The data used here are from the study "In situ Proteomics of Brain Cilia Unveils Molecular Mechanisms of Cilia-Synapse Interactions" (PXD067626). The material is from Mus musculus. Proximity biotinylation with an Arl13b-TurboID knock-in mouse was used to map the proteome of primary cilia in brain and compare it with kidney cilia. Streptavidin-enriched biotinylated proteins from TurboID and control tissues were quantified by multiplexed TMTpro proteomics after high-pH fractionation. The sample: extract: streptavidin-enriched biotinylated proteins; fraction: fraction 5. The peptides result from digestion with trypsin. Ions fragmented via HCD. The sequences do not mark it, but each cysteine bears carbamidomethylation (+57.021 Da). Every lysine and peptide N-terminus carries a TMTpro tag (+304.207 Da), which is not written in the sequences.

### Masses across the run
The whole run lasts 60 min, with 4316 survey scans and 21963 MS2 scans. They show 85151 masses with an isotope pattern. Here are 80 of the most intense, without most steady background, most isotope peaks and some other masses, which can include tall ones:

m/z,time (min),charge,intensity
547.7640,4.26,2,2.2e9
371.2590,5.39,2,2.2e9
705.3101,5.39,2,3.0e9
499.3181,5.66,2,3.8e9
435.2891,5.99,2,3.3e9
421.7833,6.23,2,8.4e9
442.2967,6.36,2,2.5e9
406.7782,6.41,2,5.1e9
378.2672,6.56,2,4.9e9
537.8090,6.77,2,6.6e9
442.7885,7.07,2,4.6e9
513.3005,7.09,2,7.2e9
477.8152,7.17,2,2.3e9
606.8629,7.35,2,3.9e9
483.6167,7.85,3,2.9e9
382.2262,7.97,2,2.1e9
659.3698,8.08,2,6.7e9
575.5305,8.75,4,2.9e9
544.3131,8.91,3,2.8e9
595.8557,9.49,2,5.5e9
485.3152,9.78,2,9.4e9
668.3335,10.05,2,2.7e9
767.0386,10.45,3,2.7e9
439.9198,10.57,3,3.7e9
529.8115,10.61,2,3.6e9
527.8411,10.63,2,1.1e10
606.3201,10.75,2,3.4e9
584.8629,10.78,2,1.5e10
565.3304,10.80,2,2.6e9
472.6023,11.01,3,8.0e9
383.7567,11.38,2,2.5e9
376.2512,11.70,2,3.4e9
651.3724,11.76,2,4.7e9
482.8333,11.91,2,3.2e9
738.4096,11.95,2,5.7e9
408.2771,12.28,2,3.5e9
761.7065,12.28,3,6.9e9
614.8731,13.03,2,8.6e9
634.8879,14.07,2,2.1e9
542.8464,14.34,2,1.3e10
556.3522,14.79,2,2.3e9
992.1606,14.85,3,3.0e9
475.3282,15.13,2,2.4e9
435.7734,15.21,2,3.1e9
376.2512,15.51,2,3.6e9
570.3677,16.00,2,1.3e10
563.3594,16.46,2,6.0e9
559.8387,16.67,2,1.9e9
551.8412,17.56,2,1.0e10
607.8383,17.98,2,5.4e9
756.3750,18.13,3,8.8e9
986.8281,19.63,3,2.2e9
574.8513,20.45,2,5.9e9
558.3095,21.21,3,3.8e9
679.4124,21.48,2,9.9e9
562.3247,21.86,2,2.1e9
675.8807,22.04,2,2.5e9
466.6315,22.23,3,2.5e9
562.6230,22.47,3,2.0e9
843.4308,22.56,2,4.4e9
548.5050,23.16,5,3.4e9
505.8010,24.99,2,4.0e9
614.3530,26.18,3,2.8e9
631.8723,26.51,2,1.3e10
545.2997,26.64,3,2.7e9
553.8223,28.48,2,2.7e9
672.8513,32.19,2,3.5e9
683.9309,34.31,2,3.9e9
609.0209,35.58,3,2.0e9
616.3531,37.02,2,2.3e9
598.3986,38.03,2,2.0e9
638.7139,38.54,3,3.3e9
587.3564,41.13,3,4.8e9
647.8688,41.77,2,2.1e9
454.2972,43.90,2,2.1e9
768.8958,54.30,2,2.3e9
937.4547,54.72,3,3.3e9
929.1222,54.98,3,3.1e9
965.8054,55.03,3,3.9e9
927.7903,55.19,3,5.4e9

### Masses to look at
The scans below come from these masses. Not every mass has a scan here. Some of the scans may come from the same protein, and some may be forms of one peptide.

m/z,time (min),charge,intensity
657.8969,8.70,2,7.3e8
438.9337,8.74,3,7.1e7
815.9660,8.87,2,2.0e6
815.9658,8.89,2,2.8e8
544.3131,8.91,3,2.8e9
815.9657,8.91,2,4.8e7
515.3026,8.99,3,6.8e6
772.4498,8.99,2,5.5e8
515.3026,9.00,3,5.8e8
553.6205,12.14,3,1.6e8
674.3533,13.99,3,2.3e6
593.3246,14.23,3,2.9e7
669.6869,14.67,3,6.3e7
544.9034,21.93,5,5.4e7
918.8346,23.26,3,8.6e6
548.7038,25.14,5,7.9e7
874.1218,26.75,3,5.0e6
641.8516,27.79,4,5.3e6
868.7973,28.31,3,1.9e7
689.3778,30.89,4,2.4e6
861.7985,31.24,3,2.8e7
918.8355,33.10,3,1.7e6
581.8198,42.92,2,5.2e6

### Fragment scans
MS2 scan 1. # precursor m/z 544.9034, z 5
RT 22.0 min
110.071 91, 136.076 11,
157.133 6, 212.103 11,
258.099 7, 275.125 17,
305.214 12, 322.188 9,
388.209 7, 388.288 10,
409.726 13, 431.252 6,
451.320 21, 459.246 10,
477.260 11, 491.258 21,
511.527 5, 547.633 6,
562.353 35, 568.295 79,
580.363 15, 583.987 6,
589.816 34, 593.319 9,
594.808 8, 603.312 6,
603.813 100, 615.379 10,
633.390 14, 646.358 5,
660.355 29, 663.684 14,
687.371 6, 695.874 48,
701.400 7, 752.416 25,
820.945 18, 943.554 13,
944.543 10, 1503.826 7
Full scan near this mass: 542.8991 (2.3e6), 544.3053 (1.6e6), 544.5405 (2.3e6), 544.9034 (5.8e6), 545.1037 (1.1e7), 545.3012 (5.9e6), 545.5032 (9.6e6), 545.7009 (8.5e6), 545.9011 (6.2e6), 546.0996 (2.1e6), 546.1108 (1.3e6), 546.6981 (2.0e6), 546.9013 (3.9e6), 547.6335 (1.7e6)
First choice: RDQNYPGAIAIHHPNVAE[Dehydrated]K
Estimated confidence: 0.80
Alternatives: something else (0.20)
Ion assignments: imm. H at 110.071 | imm. Y at 136.076 | int(PN) at 212.103 | int(HH) at 275.125 | intact tag at 305.214 | int(AIH) at 322.188 | int(IHH) at 388.209 | b4(2+) at 409.726 | y1 at 451.320 | int(AIHH) at 459.246 | b5(2+) at 491.258 | b12(3+) at 547.633 | y2 at 562.353 | b7(2+) at 568.295 | b13(3+) at 593.319 | b8-H2O(2+) at 594.808 | b8(2+) at 603.813 | y3-H2O at 615.379 | y3 at 633.390 | b9(2+) at 660.355 | b15(3+) at 663.684 | b3-NH3 at 687.371 | b10(2+) at 695.874 | y10(2+) at 701.400 | b11(2+) at 752.416 | b12(2+) at 820.945 | y6 at 943.554 | b11 at 1503.826

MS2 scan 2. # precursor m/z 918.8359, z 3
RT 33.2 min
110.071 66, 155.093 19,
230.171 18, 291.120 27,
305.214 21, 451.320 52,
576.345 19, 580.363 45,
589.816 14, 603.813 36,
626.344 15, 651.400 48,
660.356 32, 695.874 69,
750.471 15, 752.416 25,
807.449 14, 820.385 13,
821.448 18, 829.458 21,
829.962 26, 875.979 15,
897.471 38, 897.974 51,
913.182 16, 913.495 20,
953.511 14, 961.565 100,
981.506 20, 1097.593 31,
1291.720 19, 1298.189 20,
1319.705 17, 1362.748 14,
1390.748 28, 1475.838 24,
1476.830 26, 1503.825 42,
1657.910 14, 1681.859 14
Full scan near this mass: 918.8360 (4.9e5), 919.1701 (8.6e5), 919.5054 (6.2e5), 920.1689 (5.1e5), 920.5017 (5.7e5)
First choice: RDQNYPGAIAIHH[Oxidation]PNVAEK
Estimated confidence: 0.40
Alternatives: RDQNYPGAIAIH[Oxidation]HPNVAEK (0.35); something else (0.25)
Ion assignments, assuming the first: imm. H at 110.071 | int(HH[Oxidation]) at 291.120 | intact tag at 305.214 | y1 at 451.320 | b2 at 576.345 | y2 at 580.363 | b8(2+) at 603.813 | y8(2+) at 626.344 | y3 at 651.400 | b9(2+) at 660.356 | b10(2+) at 695.874 | y4 at 750.471 | b11(2+) at 752.416 | y13-H2O(2+) at 829.962 | b13(2+) at 897.471 | b13(2+) 13C at 897.974 | a5 at 953.511 | y6 at 961.565 | b5 at 981.506 | y7-NH3 at 1097.593 | b9 at 1319.705 | a10 at 1362.748 | b10 at 1390.748 | a11 at 1475.838 | a11 13C at 1476.830 | b11 at 1503.825

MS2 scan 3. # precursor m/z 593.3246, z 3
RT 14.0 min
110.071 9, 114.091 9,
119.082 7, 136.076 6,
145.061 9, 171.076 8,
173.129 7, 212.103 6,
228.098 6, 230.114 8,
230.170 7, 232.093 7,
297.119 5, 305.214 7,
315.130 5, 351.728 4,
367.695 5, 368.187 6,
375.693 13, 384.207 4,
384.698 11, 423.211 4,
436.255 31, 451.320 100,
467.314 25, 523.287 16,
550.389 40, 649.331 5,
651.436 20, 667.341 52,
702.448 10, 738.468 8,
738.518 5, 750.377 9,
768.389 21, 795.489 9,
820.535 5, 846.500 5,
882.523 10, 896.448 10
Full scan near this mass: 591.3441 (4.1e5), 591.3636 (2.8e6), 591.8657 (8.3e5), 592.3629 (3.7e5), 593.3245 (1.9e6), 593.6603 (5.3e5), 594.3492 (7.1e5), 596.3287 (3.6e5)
First choice: M[Oxidation]SQTQSGSTVK
Estimated confidence: 0.99
Alternatives: none close
Ion assignments: int(SG) at 145.061 | int(QT-H2O) at 212.103 | int(QT) at 230.114 | int(SGS) at 232.093 | intact tag at 305.214 | y1 at 451.320 | y2 at 550.389 | b3-H2O at 649.331 | y3 at 651.436 | b3 at 667.341 | y4 at 738.468 | b4-H2O at 750.377 | b4 at 768.389 | y5 at 795.489 | y6 at 882.523 | b5 at 896.448

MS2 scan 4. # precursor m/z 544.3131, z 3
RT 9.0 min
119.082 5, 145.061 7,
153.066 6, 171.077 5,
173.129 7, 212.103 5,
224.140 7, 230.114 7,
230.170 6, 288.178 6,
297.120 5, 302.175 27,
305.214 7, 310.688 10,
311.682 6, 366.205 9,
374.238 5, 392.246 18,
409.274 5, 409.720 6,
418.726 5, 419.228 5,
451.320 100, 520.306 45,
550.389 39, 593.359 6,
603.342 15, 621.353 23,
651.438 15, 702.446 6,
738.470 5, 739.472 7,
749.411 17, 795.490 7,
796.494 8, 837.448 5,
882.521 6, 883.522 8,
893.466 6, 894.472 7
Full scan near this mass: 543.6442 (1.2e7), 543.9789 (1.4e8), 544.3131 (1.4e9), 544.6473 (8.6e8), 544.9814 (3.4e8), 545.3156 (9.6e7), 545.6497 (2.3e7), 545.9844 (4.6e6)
Compared with scan 3, this peptide measures about 147.03 Da lighter. Recurring here: that scan's y1, y2, y3, y4, y5 and y6. Moved by the same mass: that scan's b3 to 520.306 (b2 here), b4 to 621.353 (b3 here), b5 to 749.411 (b4 here).
First choice: SQTQSGSTVK
Estimated confidence: 0.99
Alternatives: none close
Ion assignments: int(SG) at 145.061 | int(QT-H2O) at 212.103 | int(QT) at 230.114 | intact tag at 305.214 | b1 at 392.246 | y1 at 451.320 | b2 at 520.306 | y2 at 550.389 | a3 at 593.359 | b3-H2O at 603.342 | b3 at 621.353 | y3 at 651.438 | y4 at 738.470 | b4 at 749.411 | y5 at 795.490 | y6 at 882.521 | b6 at 893.466 | b6 13C at 894.472

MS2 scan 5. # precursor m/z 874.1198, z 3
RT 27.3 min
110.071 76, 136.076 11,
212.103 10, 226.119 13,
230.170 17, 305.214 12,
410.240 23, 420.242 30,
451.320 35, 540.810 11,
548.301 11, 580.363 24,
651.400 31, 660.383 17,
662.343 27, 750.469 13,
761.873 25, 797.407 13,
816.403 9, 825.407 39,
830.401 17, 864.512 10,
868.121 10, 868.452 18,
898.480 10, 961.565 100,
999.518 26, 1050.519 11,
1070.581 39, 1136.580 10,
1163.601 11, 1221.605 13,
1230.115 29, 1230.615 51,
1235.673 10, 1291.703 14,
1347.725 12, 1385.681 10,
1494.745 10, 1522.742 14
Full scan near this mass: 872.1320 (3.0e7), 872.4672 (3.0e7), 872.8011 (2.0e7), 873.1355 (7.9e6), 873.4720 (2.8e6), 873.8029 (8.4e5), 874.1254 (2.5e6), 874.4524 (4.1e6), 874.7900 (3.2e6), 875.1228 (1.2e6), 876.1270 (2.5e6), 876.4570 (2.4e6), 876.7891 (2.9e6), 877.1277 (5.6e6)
First choice: unknown

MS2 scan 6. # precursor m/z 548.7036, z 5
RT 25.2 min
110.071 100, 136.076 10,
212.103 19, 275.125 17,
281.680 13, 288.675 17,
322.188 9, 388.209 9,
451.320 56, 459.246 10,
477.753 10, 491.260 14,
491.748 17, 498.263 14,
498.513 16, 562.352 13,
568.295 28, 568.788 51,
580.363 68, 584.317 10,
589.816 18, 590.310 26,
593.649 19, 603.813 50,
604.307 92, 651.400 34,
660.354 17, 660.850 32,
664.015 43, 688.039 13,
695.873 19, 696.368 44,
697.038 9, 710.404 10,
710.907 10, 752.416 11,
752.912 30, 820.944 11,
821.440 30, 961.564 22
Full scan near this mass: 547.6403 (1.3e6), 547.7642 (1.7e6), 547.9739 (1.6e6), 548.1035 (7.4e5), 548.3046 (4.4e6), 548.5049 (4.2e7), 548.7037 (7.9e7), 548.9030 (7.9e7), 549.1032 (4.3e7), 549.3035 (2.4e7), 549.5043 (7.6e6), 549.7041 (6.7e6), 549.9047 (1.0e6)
First choice: RDQN[Deamidated]YPGAIAIHHPNVAEK
Estimated confidence: 0.50
Alternatives: RDQ[Deamidated]NYPGAIAIHHPNVAEK (0.35); RDQNYPGAIAIHHPNVAEK with an M+1 precursor (0.05)
Ion assignments, assuming the first: imm. H at 110.071 | imm. Y at 136.076 | int(PN) at 212.103 | int(HH) at 275.125 | y2-H2O(2+) at 281.680 | b2(2+) at 288.675 | int(AIH) at 322.188 | int(IHH) at 388.209 | y1 at 451.320 | int(AIHH) at 459.246 | b5(2+) at 491.748 | y2-H2O at 562.352 | b7(2+) at 568.788 | y2 at 580.363 | b13(3+) at 593.649 | b8(2+) at 604.307 | y3 at 651.400 | b9(2+) at 660.850 | b15(3+) at 664.015 | b10(2+) at 696.368 | b16(3+) at 697.038 | y10(2+) at 710.404 | y10(2+) 13C at 710.907 | b11(2+) at 752.912 | b12(2+) at 821.440 | y6 at 961.564

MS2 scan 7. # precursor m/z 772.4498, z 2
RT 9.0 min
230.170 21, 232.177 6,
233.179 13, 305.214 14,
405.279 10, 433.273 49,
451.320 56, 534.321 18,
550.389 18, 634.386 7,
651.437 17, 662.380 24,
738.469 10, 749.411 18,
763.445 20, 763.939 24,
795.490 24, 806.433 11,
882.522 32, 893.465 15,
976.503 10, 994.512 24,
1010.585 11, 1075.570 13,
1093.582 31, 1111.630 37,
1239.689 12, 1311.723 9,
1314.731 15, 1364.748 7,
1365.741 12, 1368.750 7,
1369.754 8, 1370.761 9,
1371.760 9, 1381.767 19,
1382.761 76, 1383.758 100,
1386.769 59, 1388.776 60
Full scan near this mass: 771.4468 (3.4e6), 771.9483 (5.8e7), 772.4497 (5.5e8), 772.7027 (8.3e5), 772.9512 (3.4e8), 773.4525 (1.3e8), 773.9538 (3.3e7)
Against scan 4, the neutral mass is about 87.03 Da lighter. Recurring here: scan 4's y1, y2, y3, y4, y5 and y6. Moved by the same mass: scan 4's b2 to 433.273 (b1 here), b3 to 534.321 (b2 here), b4 to 662.380 (b3 here), b6 to 806.433 (b5 here).
First choice: QTQSGSTVK
Estimated confidence: 0.99
Alternatives: none close
Ion assignments: intact tag at 305.214 | a1 at 405.279 | b1 at 433.273 | y1 at 451.320 | b2 at 534.321 | y2 at 550.389 | a3 at 634.386 | y3 at 651.437 | b3 at 662.380 | y4 at 738.469 | b4 at 749.411 | precursor-H2O(2+) at 763.445 | precursor-NH3(2+) at 763.939 | y5 at 795.490 | b5 at 806.433 | y6 at 882.522 | b6 at 893.465 | b7-H2O at 976.503 | b7 at 994.512 | y7 at 1010.585 | b8-H2O at 1075.570 | b8 at 1093.582 | y8 at 1111.630

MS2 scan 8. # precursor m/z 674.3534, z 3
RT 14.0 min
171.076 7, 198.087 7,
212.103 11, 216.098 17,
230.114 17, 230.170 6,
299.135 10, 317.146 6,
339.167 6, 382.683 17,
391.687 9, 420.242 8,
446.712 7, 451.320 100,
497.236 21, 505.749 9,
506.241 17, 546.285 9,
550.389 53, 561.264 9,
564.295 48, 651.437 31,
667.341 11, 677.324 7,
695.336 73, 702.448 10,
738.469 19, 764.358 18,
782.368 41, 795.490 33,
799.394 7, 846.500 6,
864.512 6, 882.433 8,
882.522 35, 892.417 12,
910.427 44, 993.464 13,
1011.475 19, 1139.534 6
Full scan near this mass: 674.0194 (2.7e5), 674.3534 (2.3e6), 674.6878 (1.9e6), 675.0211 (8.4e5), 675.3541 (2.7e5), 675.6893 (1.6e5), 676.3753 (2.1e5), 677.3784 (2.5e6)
Compared with scan 4, the neutral mass is about 390.12 Da heavier. The peaks in common include that scan's y1, y2, y3, y4, y5 and y6. Shifted by that mass: that scan's b1 to 782.368 (b5 here), b2 to 910.427 (b6 here), b3 to 1011.475 (b7 here), b4 to 1139.534 (b8 here).
First choice: DGSMSQTQSGSTVK
Estimated confidence: 0.99
Alternatives: none close
Ion assignments: int(SQ-H2O) at 198.087 | int(QT-H2O) at 212.103 | int(SQ) at 216.098 | int(QT) at 230.114 | int(SQT-H2O) at 299.135 | int(SQT) at 317.146 | b1 at 420.242 | y1 at 451.320 | b3-H2O at 546.285 | y2 at 550.389 | b3 at 564.295 | y3 at 651.437 | a4 at 667.341 | b4-H2O at 677.324 | b4 at 695.336 | y4 at 738.469 | b5-H2O at 764.358 | b5 at 782.368 | y5 at 795.490 | y6-H2O at 864.512 | a6 at 882.433 | y6 at 882.522 | b6-H2O at 892.417 | b6 at 910.427 | b7-H2O at 993.464 | b7 at 1011.475 | b8 at 1139.534

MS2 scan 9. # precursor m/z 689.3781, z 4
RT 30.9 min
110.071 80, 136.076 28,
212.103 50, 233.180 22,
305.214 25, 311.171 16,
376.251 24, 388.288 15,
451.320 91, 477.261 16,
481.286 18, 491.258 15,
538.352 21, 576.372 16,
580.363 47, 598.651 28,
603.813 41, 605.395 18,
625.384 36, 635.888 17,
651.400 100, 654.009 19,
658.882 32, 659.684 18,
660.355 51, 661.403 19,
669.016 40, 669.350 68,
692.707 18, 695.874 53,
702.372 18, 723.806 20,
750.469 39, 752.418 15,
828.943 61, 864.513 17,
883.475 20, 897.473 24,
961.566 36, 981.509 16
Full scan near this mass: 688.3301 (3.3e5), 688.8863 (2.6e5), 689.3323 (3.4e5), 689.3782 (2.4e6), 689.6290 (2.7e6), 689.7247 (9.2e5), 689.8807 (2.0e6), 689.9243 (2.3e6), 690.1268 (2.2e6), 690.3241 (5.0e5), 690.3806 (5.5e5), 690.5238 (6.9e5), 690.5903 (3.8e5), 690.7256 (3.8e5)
First choice: RDQNYPGAIAIH[Oxidation]HPNVAEK
Estimated confidence: 0.85
Alternatives: something else (0.15)
Ion assignments: imm. H at 110.071 | imm. Y at 136.076 | int(PN) at 212.103 | intact tag at 305.214 | int(PNV) at 311.171 | y1 at 451.320 | y6(2+) at 481.286 | b5(2+) at 491.258 | y2 at 580.363 | b13(3+) at 598.651 | b8(2+) at 603.813 | y3 at 651.400 | b9(2+) at 660.355 | b15(3+) at 669.016 | b15(3+) 13C at 669.350 | b10(2+) at 695.874 | y4 at 750.469 | b11(2+) at 752.418 | b12(2+) at 828.943 | y5 at 864.513 | b13(2+) at 897.473 | y6 at 961.566 | b5 at 981.509

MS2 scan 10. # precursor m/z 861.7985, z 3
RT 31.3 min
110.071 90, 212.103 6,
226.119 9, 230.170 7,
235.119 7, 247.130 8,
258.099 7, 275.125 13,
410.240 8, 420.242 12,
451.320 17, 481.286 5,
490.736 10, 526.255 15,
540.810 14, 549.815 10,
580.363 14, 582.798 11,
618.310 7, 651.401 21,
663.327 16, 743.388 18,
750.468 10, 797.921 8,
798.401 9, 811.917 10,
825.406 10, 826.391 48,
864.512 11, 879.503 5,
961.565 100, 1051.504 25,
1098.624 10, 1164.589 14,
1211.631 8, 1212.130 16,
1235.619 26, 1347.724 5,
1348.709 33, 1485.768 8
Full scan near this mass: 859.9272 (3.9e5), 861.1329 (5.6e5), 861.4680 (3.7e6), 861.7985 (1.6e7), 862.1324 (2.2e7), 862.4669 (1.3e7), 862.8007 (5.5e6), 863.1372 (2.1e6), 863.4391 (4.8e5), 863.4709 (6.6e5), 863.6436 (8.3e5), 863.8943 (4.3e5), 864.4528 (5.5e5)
Compared with scan 9, the neutral mass is about 171.11 Da lighter. The peaks in common include that scan's y1, y2, y3, y4, y5, y6 and y6(2+). Shifted by that mass, divided by the ion's charge: that scan's b12(2+) to 743.388 (b11(2+) here), b13(2+) to 811.917 (b12(2+) here).
First choice: DQN[Deamidated]YPGAIAIHHPNVAEK
Estimated confidence: 0.60
Alternatives: DQ[Deamidated]NYPGAIAIHHPNVAEK (0.40)
Ion assignments, assuming the first: imm. H at 110.071 | int(PN) at 212.103 | int(PGA) at 226.119 | int(HP) at 235.119 | int(HH-CO) at 247.130 | int(HH) at 275.125 | int(PGAIA) at 410.240 | b1 at 420.242 | y1 at 451.320 | y6(2+) at 481.286 | y7-H2O(2+) at 540.810 | y7(2+) at 549.815 | y2 at 580.363 | y3 at 651.401 | b3 at 663.327 | b11(2+) at 743.388 | y4 at 750.468 | a4 at 798.401 | b12(2+) at 811.917 | b4 at 826.391 | y5 at 864.512 | y14(2+) at 879.503 | y6 at 961.565 | b7 at 1051.504 | y7 at 1098.624 | b8 at 1164.589 | b9 at 1235.619 | b10 at 1348.709 | b11 at 1485.768

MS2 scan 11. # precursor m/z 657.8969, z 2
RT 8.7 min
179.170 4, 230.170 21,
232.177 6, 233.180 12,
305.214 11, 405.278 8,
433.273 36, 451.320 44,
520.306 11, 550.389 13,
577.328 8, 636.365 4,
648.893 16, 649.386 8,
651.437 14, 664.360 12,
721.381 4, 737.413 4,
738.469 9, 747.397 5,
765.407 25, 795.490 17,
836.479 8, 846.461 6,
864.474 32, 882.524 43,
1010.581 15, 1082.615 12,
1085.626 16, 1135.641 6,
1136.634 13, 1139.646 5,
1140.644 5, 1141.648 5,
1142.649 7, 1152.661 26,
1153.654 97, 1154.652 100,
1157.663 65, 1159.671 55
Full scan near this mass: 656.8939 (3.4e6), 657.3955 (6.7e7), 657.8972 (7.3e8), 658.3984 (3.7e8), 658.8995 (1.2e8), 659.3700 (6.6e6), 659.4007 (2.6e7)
Against scan 7, the neutral mass is about 229.11 Da lighter. Recurring here: scan 7's b1, y1, y2, y3, y4, y5 and y6. Shifted by that mass: that scan's b4 to 520.306 (b2 here), b5 to 577.328 (b3 here), b6 to 664.360 (b4 here), b7 to 765.407 (b5 here), b8 to 864.474 (b6 here).
First choice: QSGSTVK
Estimated confidence: 0.99
Alternatives: none close
Ion assignments: intact tag at 305.214 | a1 at 405.278 | b1 at 433.273 | y1 at 451.320 | b2 at 520.306 | y2 at 550.389 | b3 at 577.328 | a4 at 636.365 | precursor-H2O(2+) at 648.893 | precursor-NH3(2+) at 649.386 | y3 at 651.437 | b4 at 664.360 | a5 at 737.413 | y4 at 738.469 | b5-H2O at 747.397 | b5 at 765.407 | y5 at 795.490 | a6 at 836.479 | b6-H2O at 846.461 | b6 at 864.474 | y6 at 882.524

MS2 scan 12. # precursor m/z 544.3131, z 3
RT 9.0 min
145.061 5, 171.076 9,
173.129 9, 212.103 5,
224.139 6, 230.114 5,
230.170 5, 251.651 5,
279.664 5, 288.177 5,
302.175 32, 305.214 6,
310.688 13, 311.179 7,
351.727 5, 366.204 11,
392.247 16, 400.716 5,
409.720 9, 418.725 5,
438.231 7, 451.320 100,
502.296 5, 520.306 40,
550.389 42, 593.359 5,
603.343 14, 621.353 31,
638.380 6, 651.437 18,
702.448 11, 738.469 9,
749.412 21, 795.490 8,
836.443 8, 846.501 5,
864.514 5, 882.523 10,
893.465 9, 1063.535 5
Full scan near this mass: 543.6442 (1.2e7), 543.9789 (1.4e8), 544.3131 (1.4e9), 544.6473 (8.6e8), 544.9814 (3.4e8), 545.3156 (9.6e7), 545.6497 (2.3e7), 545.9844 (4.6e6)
Same precursor as scan 4 and at about the same time. Shared peaks include scan 4's b4, b6, y1, y2, y3, y4, y5 and y6.
First choice: SQTQSGSTVK
Estimated confidence: 0.99
Alternatives: none close
Ion assignments: int(SG) at 145.061 | int(QT-H2O) at 212.103 | int(QT) at 230.114 | intact tag at 305.214 | b1 at 392.247 | y1 at 451.320 | b2-H2O at 502.296 | b2 at 520.306 | y2 at 550.389 | a3 at 593.359 | b3-H2O at 603.343 | b3 at 621.353 | y3 at 651.437 | y4 at 738.469 | b4 at 749.412 | y5 at 795.490 | b5 at 836.443 | y6-H2O at 864.514 | y6 at 882.523 | b6 at 893.465 | b8-H2O at 1063.535

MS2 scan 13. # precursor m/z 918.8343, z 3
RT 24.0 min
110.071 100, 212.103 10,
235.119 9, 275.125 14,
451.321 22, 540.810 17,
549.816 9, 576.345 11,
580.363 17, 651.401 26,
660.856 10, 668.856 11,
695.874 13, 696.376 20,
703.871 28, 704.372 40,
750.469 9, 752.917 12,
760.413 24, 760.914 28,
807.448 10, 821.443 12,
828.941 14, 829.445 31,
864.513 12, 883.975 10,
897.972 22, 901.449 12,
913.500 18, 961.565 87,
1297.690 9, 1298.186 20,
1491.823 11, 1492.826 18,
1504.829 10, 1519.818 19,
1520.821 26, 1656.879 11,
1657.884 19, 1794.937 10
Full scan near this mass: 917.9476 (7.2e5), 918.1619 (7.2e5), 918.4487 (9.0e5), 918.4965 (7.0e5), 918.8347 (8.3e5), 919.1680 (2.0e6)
The same neutral mass as scan 9, in a different charge state, but 7 min earlier. A modification may sit on another residue here, which would move the fragments between the two sites. The peaks in common include that scan's b12(2+), y1, y2, y3, y4, y5 and y6.
First choice: RDQNYP[Oxidation]GAIAIHHPNVAEK
Estimated confidence: 0.65
Alternatives: something else (0.35)
Ion assignments: imm. H at 110.071 | int(PN) at 212.103 | int(HP) at 235.119 | int(HH) at 275.125 | y1 at 451.321 | y7-H2O(2+) at 540.810 | y7(2+) at 549.816 | b2 at 576.345 | y2 at 580.363 | y3 at 651.401 | b10(2+) at 703.871 | b10(2+) 13C at 704.372 | y4 at 750.469 | b11(2+) at 760.413 | b11(2+) 13C at 760.914 | b12(2+) at 828.941 | y5 at 864.513 | y6 at 961.565 | a11 at 1491.823 | a11 13C at 1492.826 | b11 at 1519.818 | b11 13C at 1520.821 | b12 at 1656.879 | b12 13C at 1657.884

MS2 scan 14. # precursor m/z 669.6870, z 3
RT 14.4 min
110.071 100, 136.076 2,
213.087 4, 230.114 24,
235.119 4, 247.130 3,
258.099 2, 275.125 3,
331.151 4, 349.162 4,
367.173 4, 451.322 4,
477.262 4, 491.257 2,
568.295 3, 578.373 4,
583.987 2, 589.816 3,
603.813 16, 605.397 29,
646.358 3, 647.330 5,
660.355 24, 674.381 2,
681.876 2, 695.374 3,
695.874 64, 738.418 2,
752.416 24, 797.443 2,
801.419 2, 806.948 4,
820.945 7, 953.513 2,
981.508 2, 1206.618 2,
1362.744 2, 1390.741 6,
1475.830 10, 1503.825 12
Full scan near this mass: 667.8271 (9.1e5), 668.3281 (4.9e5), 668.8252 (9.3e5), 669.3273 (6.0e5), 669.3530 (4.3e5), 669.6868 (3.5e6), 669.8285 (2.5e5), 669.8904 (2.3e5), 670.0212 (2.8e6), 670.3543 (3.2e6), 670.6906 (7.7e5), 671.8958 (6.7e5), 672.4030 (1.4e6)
Relative to scan 9, the neutral mass is about 747.44 Da lighter. The peaks in common include scan 9's b5, b5(2+), b8(2+), b9(2+), b10(2+) and b11(2+).
First choice: RDQNYPGAIAIHHPN
Estimated confidence: 0.99
Alternatives: none close
Ion assignments: imm. H at 110.071 | imm. Y at 136.076 | y2-NH3 at 213.087 | y2 at 230.114 | int(HP) at 235.119 | int(HH-CO) at 247.130 | int(HH) at 275.125 | y3-H2O at 349.162 | y3 at 367.173 | b5(2+) at 491.257 | b7(2+) at 568.295 | b8(2+) at 603.813 | b9(2+) at 660.355 | b10(2+) at 695.874 | b11(2+) at 752.416 | b4-NH3 at 801.419 | b12(2+) at 820.945 | a5 at 953.513 | b5 at 981.508 | b8 at 1206.618 | a10 at 1362.744 | b10 at 1390.741 | a11 at 1475.830 | b11 at 1503.825

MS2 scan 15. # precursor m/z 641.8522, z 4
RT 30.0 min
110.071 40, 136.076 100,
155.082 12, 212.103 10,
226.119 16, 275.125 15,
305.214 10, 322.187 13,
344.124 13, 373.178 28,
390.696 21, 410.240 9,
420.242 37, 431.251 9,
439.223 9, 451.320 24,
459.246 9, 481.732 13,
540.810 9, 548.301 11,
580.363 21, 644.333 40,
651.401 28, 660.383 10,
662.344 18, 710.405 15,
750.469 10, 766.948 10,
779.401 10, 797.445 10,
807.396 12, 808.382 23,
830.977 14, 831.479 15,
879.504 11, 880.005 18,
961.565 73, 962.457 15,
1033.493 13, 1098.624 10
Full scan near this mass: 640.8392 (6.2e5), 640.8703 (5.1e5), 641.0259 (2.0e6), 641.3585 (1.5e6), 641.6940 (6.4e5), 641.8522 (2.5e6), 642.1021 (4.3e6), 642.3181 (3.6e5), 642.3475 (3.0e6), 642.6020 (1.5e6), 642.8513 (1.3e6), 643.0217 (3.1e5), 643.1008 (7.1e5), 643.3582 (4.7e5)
First choice: not identified

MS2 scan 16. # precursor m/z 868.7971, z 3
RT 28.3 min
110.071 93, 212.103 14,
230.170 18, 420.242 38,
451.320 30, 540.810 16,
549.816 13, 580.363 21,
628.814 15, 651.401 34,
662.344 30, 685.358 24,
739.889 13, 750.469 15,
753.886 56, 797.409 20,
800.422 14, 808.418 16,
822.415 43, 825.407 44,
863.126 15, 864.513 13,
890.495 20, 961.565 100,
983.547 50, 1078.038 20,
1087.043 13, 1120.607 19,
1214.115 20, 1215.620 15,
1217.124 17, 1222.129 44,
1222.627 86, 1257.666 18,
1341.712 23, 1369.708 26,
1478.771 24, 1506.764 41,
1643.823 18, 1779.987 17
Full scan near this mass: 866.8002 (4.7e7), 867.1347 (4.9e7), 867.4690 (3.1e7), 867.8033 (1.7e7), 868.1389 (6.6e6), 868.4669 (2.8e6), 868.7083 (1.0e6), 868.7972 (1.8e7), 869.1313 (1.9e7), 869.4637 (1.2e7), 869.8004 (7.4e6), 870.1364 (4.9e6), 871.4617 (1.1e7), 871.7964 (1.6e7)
First choice: no peptide assigned

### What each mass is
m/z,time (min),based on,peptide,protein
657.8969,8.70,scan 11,QSGSTVK,"Protease 1 (P15636) of Achromobacter lyticus, a contaminant"
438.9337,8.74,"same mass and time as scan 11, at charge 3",QSGSTVK,"Protease 1 (P15636) of Achromobacter lyticus, a contaminant"
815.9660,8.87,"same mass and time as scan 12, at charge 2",SQTQSGSTVK,"Protease 1 (P15636) of Achromobacter lyticus, a contaminant"
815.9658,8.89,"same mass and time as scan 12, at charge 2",SQTQSGSTVK,"Protease 1 (P15636) of Achromobacter lyticus, a contaminant"
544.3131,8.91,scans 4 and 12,SQTQSGSTVK,"Protease 1 (P15636) of Achromobacter lyticus, a contaminant"
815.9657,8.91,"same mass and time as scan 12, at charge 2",SQTQSGSTVK,"Protease 1 (P15636) of Achromobacter lyticus, a contaminant"
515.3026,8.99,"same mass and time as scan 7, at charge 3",QTQSGSTVK,"Protease 1 (P15636) of Achromobacter lyticus, a contaminant"
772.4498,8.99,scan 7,QTQSGSTVK,"Protease 1 (P15636) of Achromobacter lyticus, a contaminant"
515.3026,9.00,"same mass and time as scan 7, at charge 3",QTQSGSTVK,"Protease 1 (P15636) of Achromobacter lyticus, a contaminant"
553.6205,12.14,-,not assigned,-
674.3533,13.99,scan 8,DGSMSQTQSGSTVK,"Protease 1 (P15636) of Achromobacter lyticus, a contaminant"
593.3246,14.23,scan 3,M[Oxidation]SQTQSGSTVK,"Protease 1 (P15636) of Achromobacter lyticus, a contaminant"
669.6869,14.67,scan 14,RDQNYPGAIAIHHPN,"Protease 1 (P15636) of Achromobacter lyticus, a contaminant"
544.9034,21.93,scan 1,RDQNYPGAIAIHHPNVAE[Dehydrated]K (uncertain),"Protease 1 (P15636) of Achromobacter lyticus, a contaminant, if the peptide is right"
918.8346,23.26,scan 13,RDQNYP[Oxidation]GAIAIHHPNVAEK (uncertain),"Protease 1 (P15636) of Achromobacter lyticus, a contaminant, if the peptide is right"
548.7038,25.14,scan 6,RDQN[Deamidated]YPGAIAIHHPNVAEK (modification uncertain),"Protease 1 (P15636) of Achromobacter lyticus, a contaminant"
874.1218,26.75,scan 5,not assigned,-
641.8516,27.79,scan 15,not assigned,-
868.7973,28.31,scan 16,not assigned,-
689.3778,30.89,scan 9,RDQNYPGAIAIH[Oxidation]HPNVAEK,"Protease 1 (P15636) of Achromobacter lyticus, a contaminant"
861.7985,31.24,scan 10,DQN[Deamidated]YPGAIAIHHPNVAEK (site uncertain),"Protease 1 (P15636) of Achromobacter lyticus, a contaminant"
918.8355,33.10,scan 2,RDQNYPGAIAIHH[Oxidation]PNVAEK (only a guess),"Protease 1 (P15636) of Achromobacter lyticus, a contaminant, if the peptide is right"
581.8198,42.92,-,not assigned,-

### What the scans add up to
- Scans 3, 4, 6, 7, 8, 9, 10, 11, 12 and 14: 8 peptides of Protease 1 (P15636, Achromobacter lyticus), a common contaminant. These scans cover residues 298-311 and 342-360 of its 653 residues. Scans 1, 2 and 13 may belong here too.